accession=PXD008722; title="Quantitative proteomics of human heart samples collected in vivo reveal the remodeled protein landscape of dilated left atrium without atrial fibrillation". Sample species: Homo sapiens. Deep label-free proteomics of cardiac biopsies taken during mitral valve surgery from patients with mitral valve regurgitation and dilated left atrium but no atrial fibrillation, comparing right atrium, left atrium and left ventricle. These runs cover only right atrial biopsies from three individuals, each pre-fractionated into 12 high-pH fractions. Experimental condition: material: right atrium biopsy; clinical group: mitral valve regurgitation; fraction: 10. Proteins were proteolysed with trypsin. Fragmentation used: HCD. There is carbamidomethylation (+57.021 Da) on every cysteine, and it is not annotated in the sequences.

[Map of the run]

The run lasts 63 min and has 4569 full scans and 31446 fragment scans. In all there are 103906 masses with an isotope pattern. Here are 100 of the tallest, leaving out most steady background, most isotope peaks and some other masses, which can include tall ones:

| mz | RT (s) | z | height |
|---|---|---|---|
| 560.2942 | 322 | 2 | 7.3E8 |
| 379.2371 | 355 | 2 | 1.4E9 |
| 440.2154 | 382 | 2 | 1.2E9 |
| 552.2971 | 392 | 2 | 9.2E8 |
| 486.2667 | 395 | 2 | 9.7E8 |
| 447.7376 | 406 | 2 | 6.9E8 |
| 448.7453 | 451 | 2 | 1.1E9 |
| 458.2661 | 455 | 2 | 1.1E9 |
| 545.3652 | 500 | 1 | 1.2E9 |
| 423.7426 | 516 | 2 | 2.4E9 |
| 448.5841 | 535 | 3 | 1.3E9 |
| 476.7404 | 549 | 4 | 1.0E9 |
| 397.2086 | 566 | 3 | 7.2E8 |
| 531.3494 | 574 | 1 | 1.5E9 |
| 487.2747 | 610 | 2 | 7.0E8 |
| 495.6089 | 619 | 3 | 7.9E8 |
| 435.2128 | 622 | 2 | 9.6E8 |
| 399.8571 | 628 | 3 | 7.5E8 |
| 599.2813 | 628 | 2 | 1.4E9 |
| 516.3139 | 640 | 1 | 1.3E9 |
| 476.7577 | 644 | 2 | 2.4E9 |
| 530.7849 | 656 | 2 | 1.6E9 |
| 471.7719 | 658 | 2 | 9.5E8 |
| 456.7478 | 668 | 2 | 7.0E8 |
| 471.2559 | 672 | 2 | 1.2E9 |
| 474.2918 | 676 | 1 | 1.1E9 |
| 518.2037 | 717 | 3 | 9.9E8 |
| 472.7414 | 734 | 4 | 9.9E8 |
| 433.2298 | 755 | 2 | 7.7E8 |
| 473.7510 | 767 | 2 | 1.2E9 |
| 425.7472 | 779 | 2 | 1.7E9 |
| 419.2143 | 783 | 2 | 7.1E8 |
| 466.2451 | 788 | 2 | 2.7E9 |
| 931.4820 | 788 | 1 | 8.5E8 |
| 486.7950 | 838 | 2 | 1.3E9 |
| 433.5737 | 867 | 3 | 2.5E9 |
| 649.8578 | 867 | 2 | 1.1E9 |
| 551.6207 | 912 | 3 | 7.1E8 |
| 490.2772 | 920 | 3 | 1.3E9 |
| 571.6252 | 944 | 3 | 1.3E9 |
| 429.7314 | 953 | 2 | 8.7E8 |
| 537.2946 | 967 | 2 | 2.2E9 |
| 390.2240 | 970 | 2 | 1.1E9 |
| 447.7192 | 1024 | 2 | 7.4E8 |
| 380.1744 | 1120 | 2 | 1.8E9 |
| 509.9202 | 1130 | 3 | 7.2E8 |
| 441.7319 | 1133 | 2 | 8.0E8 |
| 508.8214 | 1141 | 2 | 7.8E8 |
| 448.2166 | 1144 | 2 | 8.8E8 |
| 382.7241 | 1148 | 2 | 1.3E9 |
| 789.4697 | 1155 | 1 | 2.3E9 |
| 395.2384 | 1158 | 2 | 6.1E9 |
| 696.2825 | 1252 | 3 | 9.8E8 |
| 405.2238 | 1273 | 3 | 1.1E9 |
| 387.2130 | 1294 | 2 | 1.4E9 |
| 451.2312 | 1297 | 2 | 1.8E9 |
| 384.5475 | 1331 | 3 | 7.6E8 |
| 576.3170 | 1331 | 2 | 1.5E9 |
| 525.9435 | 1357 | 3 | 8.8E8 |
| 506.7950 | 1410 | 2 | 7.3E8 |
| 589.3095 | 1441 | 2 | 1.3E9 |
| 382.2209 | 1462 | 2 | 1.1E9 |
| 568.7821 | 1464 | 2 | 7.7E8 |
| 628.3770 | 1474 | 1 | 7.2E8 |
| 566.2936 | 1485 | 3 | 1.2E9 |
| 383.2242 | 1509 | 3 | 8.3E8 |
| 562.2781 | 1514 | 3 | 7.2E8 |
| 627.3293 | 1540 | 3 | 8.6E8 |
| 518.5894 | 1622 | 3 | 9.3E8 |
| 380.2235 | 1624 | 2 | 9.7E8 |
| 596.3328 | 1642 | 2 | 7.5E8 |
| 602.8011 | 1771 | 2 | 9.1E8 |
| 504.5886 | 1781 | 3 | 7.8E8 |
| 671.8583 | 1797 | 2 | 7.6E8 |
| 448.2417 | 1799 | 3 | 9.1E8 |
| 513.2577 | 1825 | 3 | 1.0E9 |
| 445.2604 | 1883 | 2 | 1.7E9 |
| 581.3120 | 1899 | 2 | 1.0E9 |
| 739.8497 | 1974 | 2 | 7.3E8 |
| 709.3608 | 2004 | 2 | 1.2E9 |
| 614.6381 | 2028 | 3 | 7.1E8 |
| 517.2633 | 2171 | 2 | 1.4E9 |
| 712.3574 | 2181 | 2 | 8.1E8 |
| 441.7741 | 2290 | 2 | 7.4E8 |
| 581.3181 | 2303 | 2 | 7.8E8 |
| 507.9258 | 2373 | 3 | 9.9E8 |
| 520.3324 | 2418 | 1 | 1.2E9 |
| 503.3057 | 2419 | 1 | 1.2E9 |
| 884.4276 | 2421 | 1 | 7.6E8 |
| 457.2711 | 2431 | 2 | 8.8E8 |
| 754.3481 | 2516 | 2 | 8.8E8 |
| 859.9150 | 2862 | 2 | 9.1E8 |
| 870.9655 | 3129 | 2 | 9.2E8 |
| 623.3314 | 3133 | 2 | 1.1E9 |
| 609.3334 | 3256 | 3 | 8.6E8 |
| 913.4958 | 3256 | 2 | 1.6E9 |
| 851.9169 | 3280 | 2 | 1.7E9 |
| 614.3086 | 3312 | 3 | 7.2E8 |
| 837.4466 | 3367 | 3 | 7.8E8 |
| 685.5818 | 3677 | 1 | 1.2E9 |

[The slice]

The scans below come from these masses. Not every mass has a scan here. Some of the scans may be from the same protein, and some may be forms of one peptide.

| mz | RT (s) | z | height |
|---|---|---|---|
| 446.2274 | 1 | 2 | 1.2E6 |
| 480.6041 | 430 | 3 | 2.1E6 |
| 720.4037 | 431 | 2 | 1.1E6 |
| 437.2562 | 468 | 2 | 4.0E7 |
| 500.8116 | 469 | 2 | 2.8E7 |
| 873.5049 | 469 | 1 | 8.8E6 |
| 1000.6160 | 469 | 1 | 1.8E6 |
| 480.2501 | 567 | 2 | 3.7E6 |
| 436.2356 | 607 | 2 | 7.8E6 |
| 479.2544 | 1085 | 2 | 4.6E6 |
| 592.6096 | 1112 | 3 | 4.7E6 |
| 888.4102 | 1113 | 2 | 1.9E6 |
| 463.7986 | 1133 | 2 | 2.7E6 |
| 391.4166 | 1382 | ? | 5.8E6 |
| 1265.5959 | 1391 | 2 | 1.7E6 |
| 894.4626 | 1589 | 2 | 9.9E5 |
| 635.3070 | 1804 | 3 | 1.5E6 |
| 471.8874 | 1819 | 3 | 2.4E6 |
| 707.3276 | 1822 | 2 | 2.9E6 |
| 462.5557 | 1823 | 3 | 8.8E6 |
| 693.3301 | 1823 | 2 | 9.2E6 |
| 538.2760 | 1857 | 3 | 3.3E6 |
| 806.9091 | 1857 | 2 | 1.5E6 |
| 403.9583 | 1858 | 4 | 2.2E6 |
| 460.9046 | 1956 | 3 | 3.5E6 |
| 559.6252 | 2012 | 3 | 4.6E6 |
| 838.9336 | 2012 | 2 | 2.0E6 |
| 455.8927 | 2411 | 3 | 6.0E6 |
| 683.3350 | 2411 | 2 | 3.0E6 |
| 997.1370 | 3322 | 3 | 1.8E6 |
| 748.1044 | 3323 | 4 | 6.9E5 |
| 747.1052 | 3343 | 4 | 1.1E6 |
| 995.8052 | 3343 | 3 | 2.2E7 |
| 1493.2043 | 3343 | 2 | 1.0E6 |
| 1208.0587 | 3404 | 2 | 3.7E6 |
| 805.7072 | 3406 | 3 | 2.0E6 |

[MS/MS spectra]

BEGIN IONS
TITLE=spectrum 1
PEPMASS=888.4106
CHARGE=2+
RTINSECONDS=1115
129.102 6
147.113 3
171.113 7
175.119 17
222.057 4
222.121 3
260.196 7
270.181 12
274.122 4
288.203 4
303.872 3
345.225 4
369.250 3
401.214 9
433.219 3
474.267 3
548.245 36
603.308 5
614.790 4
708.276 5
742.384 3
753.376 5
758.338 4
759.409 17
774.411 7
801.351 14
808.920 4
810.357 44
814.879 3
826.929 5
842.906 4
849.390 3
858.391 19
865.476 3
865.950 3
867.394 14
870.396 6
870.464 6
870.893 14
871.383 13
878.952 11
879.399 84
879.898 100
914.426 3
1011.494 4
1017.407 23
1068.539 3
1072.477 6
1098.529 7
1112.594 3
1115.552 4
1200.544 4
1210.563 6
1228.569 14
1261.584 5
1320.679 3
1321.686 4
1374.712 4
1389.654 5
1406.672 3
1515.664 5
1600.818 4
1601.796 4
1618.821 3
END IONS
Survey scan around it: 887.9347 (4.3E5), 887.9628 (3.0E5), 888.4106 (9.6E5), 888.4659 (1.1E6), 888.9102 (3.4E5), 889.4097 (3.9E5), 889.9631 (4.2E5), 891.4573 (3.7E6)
Ranking:
#1 FREDCPPDREELGR	99%
From: FAD-linked sulfhydryl oxidase ALR (GFER, P55789)
Labelled peaks: 175.119 y1, 345.225 y3, 433.219 b3, 474.267 y4, 548.245 b4, 603.308 y5, 614.790 y10 2+, 708.276 b5, 742.384 y6-NH3, 759.409 y6, 801.351 b13 2+, 814.879 y13 2+, 879.399 parent-H2O 2+, 879.898 parent-NH3 2+, 1017.407 b8, 1068.539 y9, 1210.563 y10-H2O, 1228.569 y10
Probable second peptide in the scan: VAVVQYSGTGQQRPER (2+), giving 171.113 b2, 270.181 b3, 369.250 b4, 401.214 y3, 1115.552 y10, 1374.712 b13, 1406.672 y12

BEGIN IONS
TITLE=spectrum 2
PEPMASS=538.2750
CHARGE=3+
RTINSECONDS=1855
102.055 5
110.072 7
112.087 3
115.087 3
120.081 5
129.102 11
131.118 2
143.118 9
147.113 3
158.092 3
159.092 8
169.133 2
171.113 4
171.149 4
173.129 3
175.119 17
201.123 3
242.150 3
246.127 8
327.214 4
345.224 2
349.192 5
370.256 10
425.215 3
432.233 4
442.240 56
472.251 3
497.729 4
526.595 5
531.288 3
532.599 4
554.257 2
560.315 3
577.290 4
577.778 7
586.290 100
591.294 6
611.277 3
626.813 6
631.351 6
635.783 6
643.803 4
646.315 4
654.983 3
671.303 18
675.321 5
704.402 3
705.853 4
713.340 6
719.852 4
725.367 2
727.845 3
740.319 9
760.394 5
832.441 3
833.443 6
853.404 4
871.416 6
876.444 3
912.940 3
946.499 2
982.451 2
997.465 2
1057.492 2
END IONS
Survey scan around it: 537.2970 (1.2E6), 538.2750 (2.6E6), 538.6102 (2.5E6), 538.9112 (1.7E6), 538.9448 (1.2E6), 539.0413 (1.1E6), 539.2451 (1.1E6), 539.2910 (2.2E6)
Ranking:
#1 GLRDPWGRNEAWR	99%
From: NADH dehydrogenase [ubiquinone] 1 beta subcomplex subunit 3 (NDUFB3, O43676)
Labelled peaks: 102.055 immonium E, 112.087 immonium R-NH3, 143.118 a2, 158.092 y1-NH3, 159.092 immonium W, 171.113 b2, 175.119 y1, 327.214 b3, 425.215 b4-NH3, 432.233 y3, 442.240 b4, 532.599 parent-NH3 3+, 577.290 y9-H2O 2+, 577.778 y9-NH3 2+, 586.290 y9 2+, 591.294 b10 2+, 626.813 b11 2+, 643.803 y10 2+, 675.321 y5, 713.340 y11-NH3 2+, 719.852 b12 2+, 725.367 b6, 871.416 y7-NH3, 1057.492 y8-NH3

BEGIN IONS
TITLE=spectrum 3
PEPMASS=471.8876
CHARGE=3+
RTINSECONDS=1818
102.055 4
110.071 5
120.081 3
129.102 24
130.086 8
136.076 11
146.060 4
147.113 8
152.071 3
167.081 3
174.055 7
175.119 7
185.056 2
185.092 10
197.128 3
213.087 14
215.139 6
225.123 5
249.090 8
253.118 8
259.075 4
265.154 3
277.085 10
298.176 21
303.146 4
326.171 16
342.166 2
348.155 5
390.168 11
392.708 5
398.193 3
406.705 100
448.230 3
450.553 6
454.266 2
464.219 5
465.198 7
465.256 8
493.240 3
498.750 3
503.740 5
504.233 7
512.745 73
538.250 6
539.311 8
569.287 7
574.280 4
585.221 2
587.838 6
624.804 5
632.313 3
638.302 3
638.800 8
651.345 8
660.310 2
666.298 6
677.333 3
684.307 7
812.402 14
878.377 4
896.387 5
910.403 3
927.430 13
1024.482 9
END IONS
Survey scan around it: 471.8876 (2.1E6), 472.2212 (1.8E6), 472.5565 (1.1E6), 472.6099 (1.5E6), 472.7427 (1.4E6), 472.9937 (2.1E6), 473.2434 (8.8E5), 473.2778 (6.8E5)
Ranking:
#1 M(ox)ELPDYRQW(diox)K	90%
From: NADH dehydrogenase [ubiquinone] 1 beta subcomplex subunit 3 (NDUFB3, O43676)
Labelled peaks: 102.055 immonium E, 129.102 y1-H2O, 130.086 y1-NH3, 136.076 immonium Y, 147.113 y1, 213.087 b2-CH4SO, 249.090 a2, 259.075 b2-H2O, 277.085 b2, 326.171 b3-CH4SO, 342.166 y7 3+, 348.155 y2-NH3, 390.168 b3, 398.193 y5-NH3 2+, 406.705 y5 2+, 448.230 YRQ internal, 450.553 parent-CH4SO 3+, 464.219 y6 2+, 493.240 y3, 503.740 y7-H2O 2+, 504.233 y7-NH3 2+, 512.745 y7 2+, 538.250 b5-CH4SO, 569.287 y8 2+, 624.804 y9-H2O 2+, 632.313 y4-NH3, 660.310 PDYRQ internal, 666.298 YRQW(diox) internal, 812.402 y5, 878.377 PDYRQW(diox) internal, 910.403 y6-NH3, 927.430 y6, 1024.482 y7

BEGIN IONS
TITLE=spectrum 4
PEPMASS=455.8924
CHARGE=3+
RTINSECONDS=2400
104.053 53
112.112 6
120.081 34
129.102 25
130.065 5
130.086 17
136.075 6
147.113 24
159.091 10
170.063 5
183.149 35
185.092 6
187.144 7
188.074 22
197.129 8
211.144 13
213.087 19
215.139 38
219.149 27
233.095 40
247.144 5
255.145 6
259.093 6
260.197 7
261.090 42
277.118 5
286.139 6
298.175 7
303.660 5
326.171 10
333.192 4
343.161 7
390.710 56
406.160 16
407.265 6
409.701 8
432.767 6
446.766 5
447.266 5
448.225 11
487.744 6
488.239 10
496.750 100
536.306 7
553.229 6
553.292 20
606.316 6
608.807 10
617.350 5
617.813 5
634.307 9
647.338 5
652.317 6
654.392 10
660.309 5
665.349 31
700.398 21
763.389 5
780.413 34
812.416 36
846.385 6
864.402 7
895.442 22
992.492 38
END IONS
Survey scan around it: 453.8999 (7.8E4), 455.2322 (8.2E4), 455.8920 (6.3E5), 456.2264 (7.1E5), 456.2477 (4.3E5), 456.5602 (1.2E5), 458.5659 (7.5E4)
Ranking:
#1 MELPDYRQWK	99%
From: NADH dehydrogenase [ubiquinone] 1 beta subcomplex subunit 3 (NDUFB3, O43676)
Labelled peaks: 104.053 immonium M, 129.102 y1-H2O, 130.086 y1-NH3, 136.075 immonium Y, 147.113 y1, 159.091 immonium W, 183.149 LP-CO internal, 185.092 PD-CO internal, 211.144 LP internal, 213.087 PD internal, 233.095 a2, 261.090 b2, 326.171 LPD internal, 333.192 y2, 390.710 y5 2+, 448.225 y6 2+, 487.744 y7-H2O 2+, 488.239 y7-NH3 2+, 496.750 y7 2+, 553.292 y8 2+, 608.807 y9-H2O 2+, 617.350 y4, 617.813 y9 2+, 634.307 YRQW internal, 660.309 PDYRQ internal, 763.389 y5-NH3, 780.413 y5, 846.385 PDYRQW internal, 895.442 y6, 992.492 y7

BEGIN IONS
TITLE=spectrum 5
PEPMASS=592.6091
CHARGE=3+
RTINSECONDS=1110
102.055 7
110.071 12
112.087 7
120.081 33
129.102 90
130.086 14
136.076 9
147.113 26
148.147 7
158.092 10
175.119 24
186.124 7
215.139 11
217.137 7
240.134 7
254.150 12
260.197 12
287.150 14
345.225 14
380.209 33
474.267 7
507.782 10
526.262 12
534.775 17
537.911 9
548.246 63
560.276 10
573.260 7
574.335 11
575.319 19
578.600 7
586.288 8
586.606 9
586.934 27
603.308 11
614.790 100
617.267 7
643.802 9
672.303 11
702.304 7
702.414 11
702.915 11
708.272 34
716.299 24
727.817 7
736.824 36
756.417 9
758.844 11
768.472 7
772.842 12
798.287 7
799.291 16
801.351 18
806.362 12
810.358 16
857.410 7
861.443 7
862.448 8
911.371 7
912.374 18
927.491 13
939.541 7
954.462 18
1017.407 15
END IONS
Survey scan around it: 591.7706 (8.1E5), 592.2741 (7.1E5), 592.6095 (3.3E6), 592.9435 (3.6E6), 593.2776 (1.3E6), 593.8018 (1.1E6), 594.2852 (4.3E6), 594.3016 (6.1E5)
The same neutral mass as scan 1, in a different charge state and at about the same time. The peaks in common include that scan's b5, b8, b13 2+, y1, y3, y4, y5 and y10 2+.
Ranking:
#1 FREDCPPDREELGR	99%
From: FAD-linked sulfhydryl oxidase ALR (GFER, P55789)
Labelled peaks: 102.055 immonium E, 112.087 immonium R-NH3, 120.081 immonium F, 158.092 y1-NH3, 175.119 y1, 287.150 b2-NH3, 345.225 y3, 380.209 y6 2+, 474.267 y4, 526.262 y9-NH3 2+, 534.775 y9 2+, 548.246 b4, 586.288 y5-NH3, 586.606 parent-H2O 3+, 586.934 parent-NH3 3+, 603.308 y5, 614.790 y10 2+, 672.303 y11 2+, 708.272 b5, 716.299 b11 2+, 727.817 y12-H2O 2+, 736.824 y12 2+, 772.842 b12 2+, 801.351 b13 2+, 806.362 y13-NH3 2+, 857.410 y7-NH3, 954.462 y8-NH3, 1017.407 b8

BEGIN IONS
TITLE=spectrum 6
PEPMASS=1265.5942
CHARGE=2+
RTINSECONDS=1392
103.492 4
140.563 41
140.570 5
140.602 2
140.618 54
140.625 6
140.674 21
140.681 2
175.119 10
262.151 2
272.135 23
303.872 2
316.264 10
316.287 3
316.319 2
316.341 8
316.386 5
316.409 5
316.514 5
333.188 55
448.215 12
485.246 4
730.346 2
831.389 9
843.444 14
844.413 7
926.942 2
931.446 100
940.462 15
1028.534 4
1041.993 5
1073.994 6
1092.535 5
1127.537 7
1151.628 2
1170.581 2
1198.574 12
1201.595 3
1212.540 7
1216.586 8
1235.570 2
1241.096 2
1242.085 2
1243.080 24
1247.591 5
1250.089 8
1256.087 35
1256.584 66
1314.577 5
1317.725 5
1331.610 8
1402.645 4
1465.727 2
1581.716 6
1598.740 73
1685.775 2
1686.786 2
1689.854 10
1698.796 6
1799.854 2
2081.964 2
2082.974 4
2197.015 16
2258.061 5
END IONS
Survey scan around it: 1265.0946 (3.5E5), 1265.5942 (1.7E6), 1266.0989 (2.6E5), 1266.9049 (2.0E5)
Ranking:
#1 RDAAASASTPAQAPTSDSPVAEDASR picked at isotope +1	90%
From: FAD-linked sulfhydryl oxidase ALR (GFER, P55789)
Labelled peaks: 175.119 y1, 262.151 y2, 272.135 b2, 333.188 y3, 448.215 y4, 485.246 b5, 730.346 b8, 831.389 b9, 844.413 y8, 931.446 y9, 1127.537 b12, 1170.581 a13, 1198.574 b13, 1256.087 parent-H2O 2+, 1256.584 parent-NH3 2+, 1314.577 y13-NH3, 1331.610 y13, 1402.645 y14, 1581.716 b17-NH3, 1598.740 b17, 1685.775 b18, 1686.786 b18 iso1, 1698.796 y17, 1799.854 y18, 2081.964 b22, 2082.974 b22 iso1, 2197.015 b23, 2258.061 y24

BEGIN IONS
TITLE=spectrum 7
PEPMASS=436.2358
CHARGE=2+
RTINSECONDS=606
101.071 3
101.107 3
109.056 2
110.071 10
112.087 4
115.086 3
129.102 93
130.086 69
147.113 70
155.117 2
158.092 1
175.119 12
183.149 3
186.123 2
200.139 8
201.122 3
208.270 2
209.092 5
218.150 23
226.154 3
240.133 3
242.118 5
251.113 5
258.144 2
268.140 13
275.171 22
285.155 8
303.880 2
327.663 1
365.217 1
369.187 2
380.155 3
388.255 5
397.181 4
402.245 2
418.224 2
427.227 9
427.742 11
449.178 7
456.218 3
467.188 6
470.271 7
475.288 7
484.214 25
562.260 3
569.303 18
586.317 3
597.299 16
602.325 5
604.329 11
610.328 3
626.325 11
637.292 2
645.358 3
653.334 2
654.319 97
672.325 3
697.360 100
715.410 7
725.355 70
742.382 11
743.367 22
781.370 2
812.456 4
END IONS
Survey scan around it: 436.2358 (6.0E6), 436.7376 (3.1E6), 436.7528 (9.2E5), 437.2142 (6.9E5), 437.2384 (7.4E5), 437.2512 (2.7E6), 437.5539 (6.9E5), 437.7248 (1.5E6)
Ranking:
#1 (pyro)-QRESLGAK	99%
From: 2-oxoadipate dehydrogenase complex component E1 (DHTKD1, Q96HY7)
Labelled peaks: 101.071 immonium Q, 101.107 immonium K, 112.087 immonium R-NH3, 129.102 y1-H2O, 130.086 y1-NH3, 147.113 y1, 200.139 y2-H2O, 201.122 y2-NH3, 218.150 y2, 251.113 b2-NH3, 258.144 y3-NH3, 268.140 b2, 275.171 y3, 327.663 b6 2+, 369.187 a3, 380.155 b3-NH3, 388.255 y4, 397.181 b3, 427.227 parent-H2O 2+, 456.218 a4, 467.188 b4-NH3, 475.288 y5, 484.214 b4, 569.303 a5, 586.317 y6-H2O, 597.299 b5, 604.329 y6, 626.325 a6, 637.292 b6-NH3, 654.319 b6, 697.360 a7, 725.355 b7

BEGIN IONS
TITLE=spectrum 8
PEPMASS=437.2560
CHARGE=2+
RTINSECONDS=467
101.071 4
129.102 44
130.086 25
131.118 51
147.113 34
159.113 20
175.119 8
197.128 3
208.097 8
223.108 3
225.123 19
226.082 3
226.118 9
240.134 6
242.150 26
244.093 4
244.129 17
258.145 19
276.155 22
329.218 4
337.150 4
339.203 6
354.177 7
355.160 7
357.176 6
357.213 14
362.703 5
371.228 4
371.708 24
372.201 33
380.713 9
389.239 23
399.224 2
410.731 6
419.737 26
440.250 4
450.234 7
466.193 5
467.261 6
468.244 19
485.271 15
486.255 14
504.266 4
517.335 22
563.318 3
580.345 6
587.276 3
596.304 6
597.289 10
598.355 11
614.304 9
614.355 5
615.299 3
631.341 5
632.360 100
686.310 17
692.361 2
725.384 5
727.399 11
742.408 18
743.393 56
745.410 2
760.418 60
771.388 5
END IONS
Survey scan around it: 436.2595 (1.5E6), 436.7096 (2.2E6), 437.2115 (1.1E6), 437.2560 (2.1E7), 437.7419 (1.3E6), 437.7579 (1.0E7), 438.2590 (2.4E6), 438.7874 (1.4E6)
Ranking:
#1 LQDKIEK	95%
From: Protein kinase C and casein kinase substrate in neurons protein 2 (PACSIN2, Q9UNF0) (or a close relative)
Labelled peaks: 101.071 immonium Q, 129.102 y1-H2O, 130.086 y1-NH3, 147.113 y1, 225.123 b2-NH3, 242.150 b2, 244.093 QD internal, 244.129 DK internal, 258.145 y2-H2O, 276.155 y2, 357.176 b3, 357.213 DKI internal, 371.228 y3-H2O, 371.708 y6-H2O 2+, 372.201 y6-NH3 2+, 380.713 y6 2+, 389.239 y3, 467.261 b4-H2O, 468.244 b4-NH3, 485.271 b4, 486.255 DKIE internal, 517.335 y4, 580.345 b5-H2O, 598.355 b5, 614.355 y5-H2O, 632.360 y5, 727.399 b6, 742.408 y6-H2O, 743.393 y6-NH3, 760.418 y6

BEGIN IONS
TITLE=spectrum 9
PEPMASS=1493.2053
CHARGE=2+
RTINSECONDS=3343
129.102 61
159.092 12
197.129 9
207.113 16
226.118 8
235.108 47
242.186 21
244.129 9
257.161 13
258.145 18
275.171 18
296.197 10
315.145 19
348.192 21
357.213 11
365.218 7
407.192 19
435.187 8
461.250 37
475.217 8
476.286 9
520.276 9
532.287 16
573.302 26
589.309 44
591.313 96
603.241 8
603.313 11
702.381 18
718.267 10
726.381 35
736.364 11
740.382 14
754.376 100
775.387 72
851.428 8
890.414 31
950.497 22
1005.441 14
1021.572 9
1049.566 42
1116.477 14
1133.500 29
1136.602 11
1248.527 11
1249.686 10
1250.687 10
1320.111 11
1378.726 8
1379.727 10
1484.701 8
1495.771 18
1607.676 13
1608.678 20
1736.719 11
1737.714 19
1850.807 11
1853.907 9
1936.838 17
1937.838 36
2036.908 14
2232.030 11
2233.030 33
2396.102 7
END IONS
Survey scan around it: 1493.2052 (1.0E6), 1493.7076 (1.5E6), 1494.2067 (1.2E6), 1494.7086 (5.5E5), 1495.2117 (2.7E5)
Ranking:
#1 SFIKDYPVVSIEDPFDQDDWGAWQK	99%
From: Alpha-enolase (ENO1, P06733)
Labelled peaks: 129.102 y1-H2O, 159.092 immonium W, 197.129 PV internal, 207.113 a2, 235.108 b2, 242.186 IK internal, 244.129 KD internal, 257.161 y2-H2O, 258.145 y2-NH3, 275.171 y2, 296.197 PVV internal, 315.145 WQ internal, 348.192 b3, 357.213 IKD internal, 407.192 KDY internal, 461.250 y3, 475.217 DYPV internal, 476.286 b4, 520.276 IKDY internal, 532.287 y4, 573.302 b5-H2O, 589.309 y5, 591.313 b5, 603.241 PFDQD internal, 718.267 PFDQDD internal, 726.381 a6, 736.364 b6-H2O, 754.376 b6, 775.387 y6, 851.428 b7, 890.414 y7, 950.497 b8, 1005.441 y8, 1021.572 a9, 1049.566 b9, 1116.477 y9-NH3, 1133.500 y9, 1136.602 b10, 1248.527 y10, 1249.686 b11, 1250.687 b11 iso1, 1378.726 b12, 1379.727 b12 iso1, 1607.676 y13, 1608.678 y13 iso1, 1736.719 y14, 1737.714 y14 iso1, 1936.838 y16, 1937.838 y16 iso1, 2232.030 y19

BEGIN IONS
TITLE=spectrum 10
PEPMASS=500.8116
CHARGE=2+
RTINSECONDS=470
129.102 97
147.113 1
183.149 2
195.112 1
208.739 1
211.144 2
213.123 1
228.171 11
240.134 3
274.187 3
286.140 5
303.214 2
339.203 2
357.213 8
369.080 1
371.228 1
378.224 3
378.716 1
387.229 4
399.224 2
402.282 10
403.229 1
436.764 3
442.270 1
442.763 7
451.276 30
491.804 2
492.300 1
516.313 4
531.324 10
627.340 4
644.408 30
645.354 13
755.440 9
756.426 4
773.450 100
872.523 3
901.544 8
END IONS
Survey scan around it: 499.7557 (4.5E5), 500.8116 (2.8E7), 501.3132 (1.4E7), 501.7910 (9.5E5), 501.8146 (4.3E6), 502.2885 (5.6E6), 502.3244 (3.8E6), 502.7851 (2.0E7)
Ranking:
#1 VKELEVRK	99%
From: NADH dehydrogenase [ubiquinone] 1 beta subcomplex subunit 5, mitochondrial (NDUFB5, O43674)
Labelled peaks: 129.102 y1-H2O, 147.113 y1, 211.144 b2-NH3, 228.171 b2, 303.214 y2, 339.203 b3-H2O, 357.213 b3, 371.228 KEL internal, 378.224 y6-H2O 2+, 378.716 y6-NH3 2+, 387.229 y6 2+, 402.282 y3, 442.270 y7-H2O 2+, 442.763 y7-NH3 2+, 451.276 y7 2+, 491.804 parent-H2O 2+, 492.300 parent-NH3 2+, 531.324 y4, 644.408 y5, 755.440 y6-H2O, 756.426 y6-NH3, 773.450 y6, 901.544 y7

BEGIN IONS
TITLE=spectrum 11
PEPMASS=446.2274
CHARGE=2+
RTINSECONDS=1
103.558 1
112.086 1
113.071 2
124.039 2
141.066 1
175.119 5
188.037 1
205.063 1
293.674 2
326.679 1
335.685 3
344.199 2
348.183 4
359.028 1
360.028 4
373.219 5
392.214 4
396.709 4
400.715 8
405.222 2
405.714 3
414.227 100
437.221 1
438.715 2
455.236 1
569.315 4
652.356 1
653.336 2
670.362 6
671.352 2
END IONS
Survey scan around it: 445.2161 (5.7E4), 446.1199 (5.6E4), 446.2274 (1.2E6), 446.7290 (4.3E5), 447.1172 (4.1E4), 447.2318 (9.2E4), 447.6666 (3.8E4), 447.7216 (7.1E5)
Ranking:
#1 GM(ox)TGRPTR	99%
From: Cytosol aminopeptidase (LAP3, P28838)
Labelled peaks: 112.086 immonium R-NH3, 141.066 b2-CH4SO, 175.119 y1, 205.063 b2, 293.674 y5 2+, 335.685 y6-NH3 2+, 344.199 y6 2+, 373.219 y3, 414.227 parent-CH4SO 2+, 437.221 parent-H2O 2+, 455.236 b5-CH4SO, 569.315 y5-NH3, 653.336 b7-CH4SO, 670.362 y6-NH3

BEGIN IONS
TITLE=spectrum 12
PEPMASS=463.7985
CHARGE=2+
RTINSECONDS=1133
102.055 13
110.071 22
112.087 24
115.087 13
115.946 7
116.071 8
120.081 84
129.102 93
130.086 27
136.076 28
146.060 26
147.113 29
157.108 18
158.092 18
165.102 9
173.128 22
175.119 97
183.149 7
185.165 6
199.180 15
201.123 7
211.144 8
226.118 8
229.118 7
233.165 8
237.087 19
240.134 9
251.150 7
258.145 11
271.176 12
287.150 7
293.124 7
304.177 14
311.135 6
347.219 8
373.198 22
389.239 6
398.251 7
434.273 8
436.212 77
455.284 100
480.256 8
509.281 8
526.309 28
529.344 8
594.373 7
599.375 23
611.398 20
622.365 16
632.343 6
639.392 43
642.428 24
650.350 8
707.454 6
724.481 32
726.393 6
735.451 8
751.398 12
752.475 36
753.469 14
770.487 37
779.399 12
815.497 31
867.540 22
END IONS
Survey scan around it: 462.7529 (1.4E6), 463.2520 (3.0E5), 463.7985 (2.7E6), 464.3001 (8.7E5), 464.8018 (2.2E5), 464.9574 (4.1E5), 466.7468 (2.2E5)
Ranking:
#1 RQLQLLR	95%
From: Succinate dehydrogenase assembly factor 1, mitochondrial (SDHAF1, A6NFY7) (or a close relative)
Labelled peaks: 112.087 immonium R-NH3, 157.108 y1-H2O, 158.092 y1-NH3, 175.119 y1, 271.176 y2-NH3, 398.251 b3, 455.284 parent-NH3 2+, 509.281 b4-NH3, 526.309 b4, 529.344 y4, 611.398 a5, 622.365 b5-NH3, 639.392 b5, 642.428 y5, 724.481 a6, 735.451 b6-NH3, 752.475 b6, 770.487 y6

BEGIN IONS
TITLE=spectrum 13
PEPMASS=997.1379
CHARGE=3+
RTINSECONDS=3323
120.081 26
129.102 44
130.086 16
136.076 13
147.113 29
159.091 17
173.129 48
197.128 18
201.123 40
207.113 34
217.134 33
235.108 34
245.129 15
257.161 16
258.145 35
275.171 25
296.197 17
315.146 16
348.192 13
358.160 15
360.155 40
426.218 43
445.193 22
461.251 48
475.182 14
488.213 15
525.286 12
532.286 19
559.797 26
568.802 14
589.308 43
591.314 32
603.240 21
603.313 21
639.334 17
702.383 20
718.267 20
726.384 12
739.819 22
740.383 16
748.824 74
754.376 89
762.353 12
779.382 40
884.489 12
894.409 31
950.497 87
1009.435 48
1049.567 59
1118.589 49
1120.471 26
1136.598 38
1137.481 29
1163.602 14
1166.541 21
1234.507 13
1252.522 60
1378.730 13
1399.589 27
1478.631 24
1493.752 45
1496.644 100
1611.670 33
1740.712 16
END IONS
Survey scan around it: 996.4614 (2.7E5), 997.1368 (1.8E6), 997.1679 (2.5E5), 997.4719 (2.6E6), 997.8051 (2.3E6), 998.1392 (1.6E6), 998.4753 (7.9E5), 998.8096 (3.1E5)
Relative to scan 9, this peptide measures about 4.00 Da heavier. Recurring here: scan 9's b8, b9, b10, b12, y2, y3, y4 and y5. Moved by the same mass: scan 9's y6 to 779.382, y7 to 894.409, y8 to 1009.435, y10 to 1252.522, y13 to 1611.670.
Ranking:
#1 SFIKDYPVVSIEDPFDQDDW(kyn)GAWQK	90%
From: Alpha-enolase (ENO1, P06733)
Labelled peaks: 120.081 immonium F, 129.102 y1-H2O, 130.086 y1-NH3, 136.076 immonium Y, 147.113 y1, 159.091 immonium W, 173.129 SI-CO internal, 197.128 PV internal, 201.123 SI internal, 207.113 a2, 217.134 PF-CO internal, 235.108 b2, 245.129 PF internal, 257.161 y2-H2O, 258.145 y2-NH3, 275.171 y2, 296.197 PVV internal, 315.146 WQ internal, 348.192 b3, 358.160 IED internal, 360.155 DPF internal, 426.218 b7 2+, 445.193 SIED internal, 461.251 y3, 475.182 DPFD internal, 488.213 PFDQ internal, 525.286 b9 2+, 532.286 y4, 559.797 b10-H2O 2+, 568.802 b10 2+, 589.308 y5, 591.314 b5, 603.240 PFDQD internal, 718.267 PFDQDD internal, 726.384 a6, 739.819 y12-H2O 2+, 748.824 y12 2+, 754.376 b6, 762.353 y6-NH3, 779.382 y6, 894.409 y7, 950.497 b8, 1009.435 y8, 1049.567 b9, 1118.589 b10-H2O, 1120.471 y9-NH3, 1136.598 b10, 1234.507 y10-H2O, 1252.522 y10, 1378.730 b12, 1399.589 y11, 1478.631 y12-H2O, 1493.752 b13, 1496.644 y12, 1611.670 y13, 1740.712 y14

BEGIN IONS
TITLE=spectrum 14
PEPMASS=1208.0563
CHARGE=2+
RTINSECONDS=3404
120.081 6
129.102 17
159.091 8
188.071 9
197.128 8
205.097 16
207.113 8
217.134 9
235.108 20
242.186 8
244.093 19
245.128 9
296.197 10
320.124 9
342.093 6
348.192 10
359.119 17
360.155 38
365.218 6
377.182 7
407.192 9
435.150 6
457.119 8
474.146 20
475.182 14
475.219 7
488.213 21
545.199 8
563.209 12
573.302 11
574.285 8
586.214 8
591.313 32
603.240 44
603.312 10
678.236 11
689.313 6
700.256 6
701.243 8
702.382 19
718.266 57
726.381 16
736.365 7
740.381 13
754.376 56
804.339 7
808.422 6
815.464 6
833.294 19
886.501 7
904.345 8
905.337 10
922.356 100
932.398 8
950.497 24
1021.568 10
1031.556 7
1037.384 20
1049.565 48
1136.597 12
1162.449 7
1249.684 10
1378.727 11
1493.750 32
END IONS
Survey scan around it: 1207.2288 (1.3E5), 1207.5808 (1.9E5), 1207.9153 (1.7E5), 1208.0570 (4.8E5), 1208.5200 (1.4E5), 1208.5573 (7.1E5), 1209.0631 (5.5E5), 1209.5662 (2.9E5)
Relative to scan 9, the neutral mass is about 570.30 Da lighter. The peaks in common include scan 9's b3, b5, b6, b8, b9, b10, b11 and b12. Shifted by that mass: that scan's y7 to 320.124 (y2 here), y8 to 435.150 (y3 here), y9 to 563.209 (y4 here), y10 to 678.236 (y5 here), y13 to 1037.384 (y8 here).
Ranking:
#1 SFIKDYPVVSIEDPFDQDDW	99%
From: Alpha-enolase (ENO1, P06733)
Labelled peaks: 120.081 immonium F, 159.091 immonium W, 197.128 PV internal, 205.097 y1, 207.113 a2, 217.134 PF-CO internal, 235.108 b2, 242.186 IK internal, 244.093 DQ internal, 245.128 PF internal, 296.197 PVV internal, 320.124 y2, 348.192 b3, 359.119 DQD internal, 360.155 DPF internal, 407.192 KDY internal, 435.150 y3, 474.146 DQDD internal, 475.182 DPFD internal, 475.219 DYPV internal, 488.213 PFDQ internal, 545.199 y4-H2O, 563.209 y4, 573.302 b5-H2O, 574.285 b5-NH3, 591.313 b5, 603.240 PFDQD internal, 678.236 y5, 718.266 PFDQDD internal, 726.381 a6, 736.365 b6-H2O, 754.376 b6, 904.345 y7-H2O, 905.337 y7-NH3, 922.356 y7, 950.497 b8, 1021.568 a9, 1031.556 b9-H2O, 1037.384 y8, 1049.565 b9, 1136.597 b10, 1249.684 b11, 1378.727 b12, 1493.750 b13

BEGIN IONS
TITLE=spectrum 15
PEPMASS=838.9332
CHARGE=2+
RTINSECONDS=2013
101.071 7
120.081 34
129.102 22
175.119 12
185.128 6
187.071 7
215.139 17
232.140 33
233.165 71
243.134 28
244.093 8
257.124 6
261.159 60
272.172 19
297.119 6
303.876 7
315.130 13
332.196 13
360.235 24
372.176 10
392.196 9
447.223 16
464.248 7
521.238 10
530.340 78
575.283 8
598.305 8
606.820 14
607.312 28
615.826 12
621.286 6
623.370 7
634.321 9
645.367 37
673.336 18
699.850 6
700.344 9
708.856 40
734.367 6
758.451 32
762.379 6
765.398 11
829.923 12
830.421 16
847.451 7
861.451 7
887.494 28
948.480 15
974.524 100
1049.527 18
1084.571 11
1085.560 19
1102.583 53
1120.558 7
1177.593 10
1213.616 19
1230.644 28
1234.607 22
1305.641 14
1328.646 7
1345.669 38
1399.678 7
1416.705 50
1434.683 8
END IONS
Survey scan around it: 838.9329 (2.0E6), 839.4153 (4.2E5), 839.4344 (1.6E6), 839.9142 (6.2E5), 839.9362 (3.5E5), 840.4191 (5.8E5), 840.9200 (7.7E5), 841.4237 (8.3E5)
Ranking:
#1 FLADQQSEIDGLKGR	99%
From: Nucleoprotein TPR (TPR, P12270)
Labelled peaks: 101.071 immonium Q, 120.081 immonium F, 175.119 y1, 185.128 LA internal, 187.071 AD internal, 232.140 y2, 233.165 a2, 244.093 DQ internal, 257.124 QQ internal, 261.159 b2, 315.130 ADQ internal, 332.196 b3, 360.235 y3, 447.223 b4, 530.340 y5, 575.283 b5, 606.820 y11-H2O 2+, 607.312 y11-NH3 2+, 615.826 y11 2+, 645.367 y6, 673.336 y12 2+, 699.850 y13-H2O 2+, 700.344 y13-NH3 2+, 708.856 y13 2+, 758.451 y7, 765.398 y14 2+, 829.923 parent-H2O 2+, 830.421 parent-NH3 2+, 887.494 y8, 974.524 y9, 1084.571 y10-H2O, 1085.560 y10-NH3, 1102.583 y10, 1213.616 y11-NH3, 1230.644 y11, 1328.646 y12-NH3, 1345.669 y12, 1399.678 y13-NH3, 1416.705 y13
Probable second peptide in the scan: LEEAGGATSVQIEMNK (2+), giving 243.134 b2, 372.176 b3, 392.196 y3, 521.238 y4, 634.321 y5, 762.379 y6, 861.451 y7, 948.480 y8, 1049.527 y9, 1120.558 y10, 1177.593 y11, 1234.607 y12, 1305.641 y13, 1434.683 y14

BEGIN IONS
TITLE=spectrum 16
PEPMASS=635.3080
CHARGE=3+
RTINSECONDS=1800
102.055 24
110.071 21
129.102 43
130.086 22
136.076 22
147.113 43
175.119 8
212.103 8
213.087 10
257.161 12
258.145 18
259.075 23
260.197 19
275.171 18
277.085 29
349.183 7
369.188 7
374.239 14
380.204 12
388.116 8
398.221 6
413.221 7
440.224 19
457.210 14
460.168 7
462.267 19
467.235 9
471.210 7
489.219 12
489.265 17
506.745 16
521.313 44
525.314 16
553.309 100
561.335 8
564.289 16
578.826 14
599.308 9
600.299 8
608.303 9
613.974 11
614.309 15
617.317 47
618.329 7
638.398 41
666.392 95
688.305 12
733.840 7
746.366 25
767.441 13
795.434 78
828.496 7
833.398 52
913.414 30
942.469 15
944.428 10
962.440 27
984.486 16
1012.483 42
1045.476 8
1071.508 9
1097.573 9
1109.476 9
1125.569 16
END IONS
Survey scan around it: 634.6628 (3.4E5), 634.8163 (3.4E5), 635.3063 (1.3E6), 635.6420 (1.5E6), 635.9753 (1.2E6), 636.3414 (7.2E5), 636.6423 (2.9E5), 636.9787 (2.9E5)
Ranking: unidentified

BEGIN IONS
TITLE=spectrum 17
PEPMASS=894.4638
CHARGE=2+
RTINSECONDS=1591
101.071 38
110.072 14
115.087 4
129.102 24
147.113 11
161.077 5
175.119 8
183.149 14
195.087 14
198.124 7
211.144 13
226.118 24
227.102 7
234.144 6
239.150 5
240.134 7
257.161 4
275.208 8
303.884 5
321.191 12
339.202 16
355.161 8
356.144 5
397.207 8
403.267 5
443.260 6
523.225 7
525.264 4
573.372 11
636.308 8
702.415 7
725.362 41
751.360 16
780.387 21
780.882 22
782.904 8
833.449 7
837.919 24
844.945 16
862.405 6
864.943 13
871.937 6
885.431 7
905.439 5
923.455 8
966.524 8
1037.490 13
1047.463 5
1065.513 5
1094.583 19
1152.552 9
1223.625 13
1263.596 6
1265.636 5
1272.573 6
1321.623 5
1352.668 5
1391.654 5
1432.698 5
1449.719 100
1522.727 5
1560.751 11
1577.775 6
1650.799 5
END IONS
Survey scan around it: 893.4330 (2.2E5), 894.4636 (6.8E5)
Ranking:
#1 LPQPEEGATYEGIQKK	50%
#2 IPQPEEGATYEGIQKK	50%
From: Cytosolic 10-formyltetrahydrofolate dehydrogenase (ALDH1L1, O75891) (or a close relative)
Labelled peaks for the leading candidate: 101.071 immonium Q, 129.102 y1-H2O, 147.113 y1, 183.149 a2, 198.124 PQ-CO internal, 211.144 b2, 226.118 PQ internal, 227.102 PE internal, 257.161 QK internal, 275.208 y2, 321.191 b3-H2O, 339.202 b3, 355.161 QPE internal, 356.144 PEE internal, 403.267 y3, 573.372 y5, 702.415 y6, 725.362 y13 2+, 751.360 b7, 780.387 y14-H2O 2+, 780.882 y14-NH3 2+, 837.919 y15 2+, 905.439 b9-H2O, 923.455 b9, 966.524 y8, 1094.583 y10, 1223.625 y11, 1272.573 b12, 1352.668 y12, 1432.698 y13-NH3, 1449.719 y13, 1560.751 y14-NH3, 1577.775 y14

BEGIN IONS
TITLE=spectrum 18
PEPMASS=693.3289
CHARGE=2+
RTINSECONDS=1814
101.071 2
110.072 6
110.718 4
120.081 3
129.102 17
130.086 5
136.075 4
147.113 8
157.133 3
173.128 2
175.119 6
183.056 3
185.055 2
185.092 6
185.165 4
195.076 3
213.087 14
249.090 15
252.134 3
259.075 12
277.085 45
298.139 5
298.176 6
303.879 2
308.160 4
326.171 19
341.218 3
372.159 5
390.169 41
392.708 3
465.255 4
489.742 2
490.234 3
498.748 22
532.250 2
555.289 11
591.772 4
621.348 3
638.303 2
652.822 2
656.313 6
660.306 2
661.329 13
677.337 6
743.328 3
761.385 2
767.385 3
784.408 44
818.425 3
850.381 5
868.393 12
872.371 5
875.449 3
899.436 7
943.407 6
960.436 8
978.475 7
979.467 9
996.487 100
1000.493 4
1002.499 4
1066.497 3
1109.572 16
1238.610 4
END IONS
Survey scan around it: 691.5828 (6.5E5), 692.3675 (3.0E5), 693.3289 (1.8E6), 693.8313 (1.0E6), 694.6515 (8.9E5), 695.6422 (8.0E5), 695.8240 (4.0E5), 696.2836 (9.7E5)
Relative to scan 3, this peptide measures about 28.00 Da lighter. Recurring here: scan 3's b2, b3 and y1. Moved by the same mass, divided by the ion's charge: scan 3's y5 to 784.408, y5 2+ to 392.708, y6 to 899.436, y7 to 996.487, y7 2+ to 498.748.
Ranking:
#1 M(ox)ELPDYRQW(kyn)K	85%
#2 none of these	15%
From: NADH dehydrogenase [ubiquinone] 1 beta subcomplex subunit 3 (NDUFB3, O43676)
Labelled peaks: 101.071 immonium Q, 129.102 y1-H2O, 130.086 y1-NH3, 136.075 immonium Y, 147.113 y1, 213.087 b2-CH4SO, 249.090 a2, 259.075 b2-H2O, 277.085 b2, 326.171 b3-CH4SO, 372.159 b3-H2O, 390.169 b3, 392.708 y5 2+, 489.742 y7-H2O 2+, 490.234 y7-NH3 2+, 498.748 y7 2+, 532.250 PDYR internal, 555.289 y8 2+, 621.348 y4, 638.303 YRQW(kyn) internal, 660.306 PDYRQ internal, 661.329 parent-CH4SO 2+, 767.385 y5-NH3, 784.408 y5, 850.381 PDYRQW(kyn) internal, 899.436 y6, 978.475 y7-H2O, 979.467 y7-NH3, 996.487 y7, 1109.572 y8, 1238.610 y9

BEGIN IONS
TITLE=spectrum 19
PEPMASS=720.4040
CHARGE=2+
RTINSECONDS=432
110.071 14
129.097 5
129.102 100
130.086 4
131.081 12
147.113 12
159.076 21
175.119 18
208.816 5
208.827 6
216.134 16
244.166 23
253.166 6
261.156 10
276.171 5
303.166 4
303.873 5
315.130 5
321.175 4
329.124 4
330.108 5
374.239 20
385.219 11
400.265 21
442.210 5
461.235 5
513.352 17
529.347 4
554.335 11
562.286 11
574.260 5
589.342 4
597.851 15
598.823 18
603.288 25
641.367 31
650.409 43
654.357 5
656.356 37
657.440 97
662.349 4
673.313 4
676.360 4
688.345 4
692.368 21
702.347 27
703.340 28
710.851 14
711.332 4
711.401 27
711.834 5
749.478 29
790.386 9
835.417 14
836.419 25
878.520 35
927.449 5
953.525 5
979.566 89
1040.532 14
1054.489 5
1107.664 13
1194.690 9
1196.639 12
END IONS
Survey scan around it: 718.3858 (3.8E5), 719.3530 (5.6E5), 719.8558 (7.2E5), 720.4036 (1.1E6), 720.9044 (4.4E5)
Ranking:
#1 SASSKTEVHIRPK	99%
From: Cytosol aminopeptidase (LAP3, P28838)
Labelled peaks: 110.071 immonium H, 129.102 y1-H2O, 130.086 y1-NH3, 131.081 a2, 147.113 y1, 159.076 b2, 216.134 SK internal, 244.166 y2, 303.166 SSK internal, 315.130 b4-H2O, 400.265 y3, 461.235 b5, 513.352 y4, 554.335 y9 2+, 562.286 b6, 589.342 y10-NH3 2+, 597.851 y10 2+, 598.823 b11 2+, 641.367 y11 2+, 650.409 y5, 673.313 b7-H2O, 711.401 parent-H2O 2+, 749.478 y6, 790.386 b8, 878.520 y7, 927.449 b9, 979.566 y8, 1040.532 b10, 1107.664 y9, 1194.690 y10, 1196.639 b11

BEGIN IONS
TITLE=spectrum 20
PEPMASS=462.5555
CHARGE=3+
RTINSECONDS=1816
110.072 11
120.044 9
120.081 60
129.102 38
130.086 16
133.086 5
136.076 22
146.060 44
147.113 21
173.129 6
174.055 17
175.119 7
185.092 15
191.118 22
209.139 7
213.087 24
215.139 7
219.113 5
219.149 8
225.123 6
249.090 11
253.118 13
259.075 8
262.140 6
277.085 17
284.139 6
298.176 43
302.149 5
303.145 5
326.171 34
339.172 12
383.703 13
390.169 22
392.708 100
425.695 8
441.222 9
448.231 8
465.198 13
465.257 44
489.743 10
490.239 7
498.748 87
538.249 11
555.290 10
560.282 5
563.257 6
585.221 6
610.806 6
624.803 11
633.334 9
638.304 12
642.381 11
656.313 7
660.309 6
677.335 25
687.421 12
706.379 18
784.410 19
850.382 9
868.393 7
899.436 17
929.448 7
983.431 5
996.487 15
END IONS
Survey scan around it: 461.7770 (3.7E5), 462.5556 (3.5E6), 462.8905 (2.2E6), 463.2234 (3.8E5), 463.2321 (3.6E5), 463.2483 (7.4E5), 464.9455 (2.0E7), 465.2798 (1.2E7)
The same neutral mass as scan 18, in a different charge state and at about the same time. The peaks in common include that scan's b3, y1, y5, y5 2+, y6, y7, y7 2+ and y8 2+.
Ranking:
#1 M(ox)ELPDYRQW(kyn)K	85%
#2 none of these	15%
From: NADH dehydrogenase [ubiquinone] 1 beta subcomplex subunit 3 (NDUFB3, O43676)
Labelled peaks: 129.102 y1-H2O, 130.086 y1-NH3, 136.076 immonium Y, 147.113 y1, 213.087 b2-CH4SO, 249.090 a2, 259.075 b2-H2O, 277.085 b2, 326.171 b3-CH4SO, 390.169 b3, 392.708 y5 2+, 441.222 parent-CH4SO 3+, 448.231 YRQ internal, 489.743 y7-H2O 2+, 490.239 y7-NH3 2+, 498.748 y7 2+, 538.249 b5-CH4SO, 555.290 y8 2+, 563.257 DYRQ internal, 610.806 y9-H2O 2+, 638.304 YRQW(kyn) internal, 660.309 PDYRQ internal, 784.410 y5, 850.382 PDYRQW(kyn) internal, 899.436 y6, 996.487 y7

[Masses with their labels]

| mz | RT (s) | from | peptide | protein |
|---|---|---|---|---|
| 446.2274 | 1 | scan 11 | GM(ox)TGRPTR | LAP3 |
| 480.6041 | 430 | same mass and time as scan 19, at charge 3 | SASSKTEVHIRPK | LAP3 |
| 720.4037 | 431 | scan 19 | SASSKTEVHIRPK | LAP3 |
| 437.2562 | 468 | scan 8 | LQDKIEK | PACSIN2 (or a close relative) |
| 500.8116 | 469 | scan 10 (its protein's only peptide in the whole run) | VKELEVRK | NDUFB5 (rests on one peptide) |
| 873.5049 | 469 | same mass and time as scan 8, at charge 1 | LQDKIEK | PACSIN2 (or a close relative) |
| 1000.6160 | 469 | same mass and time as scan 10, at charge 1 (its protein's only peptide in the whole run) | VKELEVRK | NDUFB5 (rests on one peptide) |
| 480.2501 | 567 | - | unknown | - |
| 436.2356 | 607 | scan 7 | (pyro)-QRESLGAK | DHTKD1 |
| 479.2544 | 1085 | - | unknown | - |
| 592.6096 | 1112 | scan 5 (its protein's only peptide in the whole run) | FREDCPPDREELGR | GFER (rests on one peptide) |
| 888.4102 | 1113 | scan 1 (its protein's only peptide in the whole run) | FREDCPPDREELGR | GFER (rests on one peptide) |
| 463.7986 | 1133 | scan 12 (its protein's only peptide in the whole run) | RQLQLLR | SDHAF1 (or a close relative) (rests on one peptide) |
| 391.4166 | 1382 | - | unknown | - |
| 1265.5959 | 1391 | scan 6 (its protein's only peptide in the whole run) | RDAAASASTPAQAPTSDSPVAEDASR picked at isotope +1 | GFER (rests on one peptide) |
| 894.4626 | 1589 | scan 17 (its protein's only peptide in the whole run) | LPQPEEGATYEGIQKK (I or L uncertain) | ALDH1L1 (or a close relative) (rests on one peptide) |
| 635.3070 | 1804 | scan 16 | unknown | - |
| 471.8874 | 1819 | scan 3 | M(ox)ELPDYRQW(diox)K | NDUFB3 |
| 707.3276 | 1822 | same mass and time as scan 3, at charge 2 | M(ox)ELPDYRQW(diox)K | NDUFB3 |
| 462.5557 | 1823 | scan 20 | M(ox)ELPDYRQW(kyn)K | NDUFB3 |
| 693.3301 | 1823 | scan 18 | M(ox)ELPDYRQW(kyn)K | NDUFB3 |
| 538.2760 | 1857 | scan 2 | GLRDPWGRNEAWR | NDUFB3 |
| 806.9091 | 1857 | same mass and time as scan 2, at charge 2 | GLRDPWGRNEAWR | NDUFB3 |
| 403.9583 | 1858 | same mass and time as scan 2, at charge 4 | GLRDPWGRNEAWR | NDUFB3 |
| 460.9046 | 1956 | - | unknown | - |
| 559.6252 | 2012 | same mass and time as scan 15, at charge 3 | FLADQQSEIDGLKGR | TPR |
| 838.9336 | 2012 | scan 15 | FLADQQSEIDGLKGR | TPR |
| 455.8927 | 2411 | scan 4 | MELPDYRQWK | NDUFB3 |
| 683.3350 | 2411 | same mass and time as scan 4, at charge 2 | MELPDYRQWK | NDUFB3 |
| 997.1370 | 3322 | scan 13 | SFIKDYPVVSIEDPFDQDDW(kyn)GAWQK | ENO1 |
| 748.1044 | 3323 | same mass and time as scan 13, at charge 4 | SFIKDYPVVSIEDPFDQDDW(kyn)GAWQK | ENO1 |
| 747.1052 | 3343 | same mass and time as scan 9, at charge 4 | SFIKDYPVVSIEDPFDQDDWGAWQK | ENO1 |
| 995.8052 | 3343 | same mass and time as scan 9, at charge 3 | SFIKDYPVVSIEDPFDQDDWGAWQK | ENO1 |
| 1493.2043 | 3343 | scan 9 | SFIKDYPVVSIEDPFDQDDWGAWQK | ENO1 |
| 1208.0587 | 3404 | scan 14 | SFIKDYPVVSIEDPFDQDDW | ENO1 |
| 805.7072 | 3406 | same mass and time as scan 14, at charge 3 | SFIKDYPVVSIEDPFDQDDW | ENO1 |

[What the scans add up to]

- Scans 1, 5 and 6: 2 peptides of FAD-linked sulfhydryl oxidase ALR (GFER, P55789). These scans cover residues 42-67 and 91-104 of its 205 residues.
- Scans 2, 3, 4, 18 and 20: 2 peptides of NADH dehydrogenase [ubiquinone] 1 beta subcomplex subunit 3 (NDUFB3, O43676). These scans cover residues 14-23 and 40-52 of its 98 residues.
- Scans 9, 13 and 14: 2 peptides of Alpha-enolase (ENO1, P06733). These scans cover residues 282-306 of its 434 residues.
- Scans 11 and 19: 2 peptides of Cytosol aminopeptidase (LAP3, P28838). These scans cover residues 225-237 and 498-505 of its 519 residues.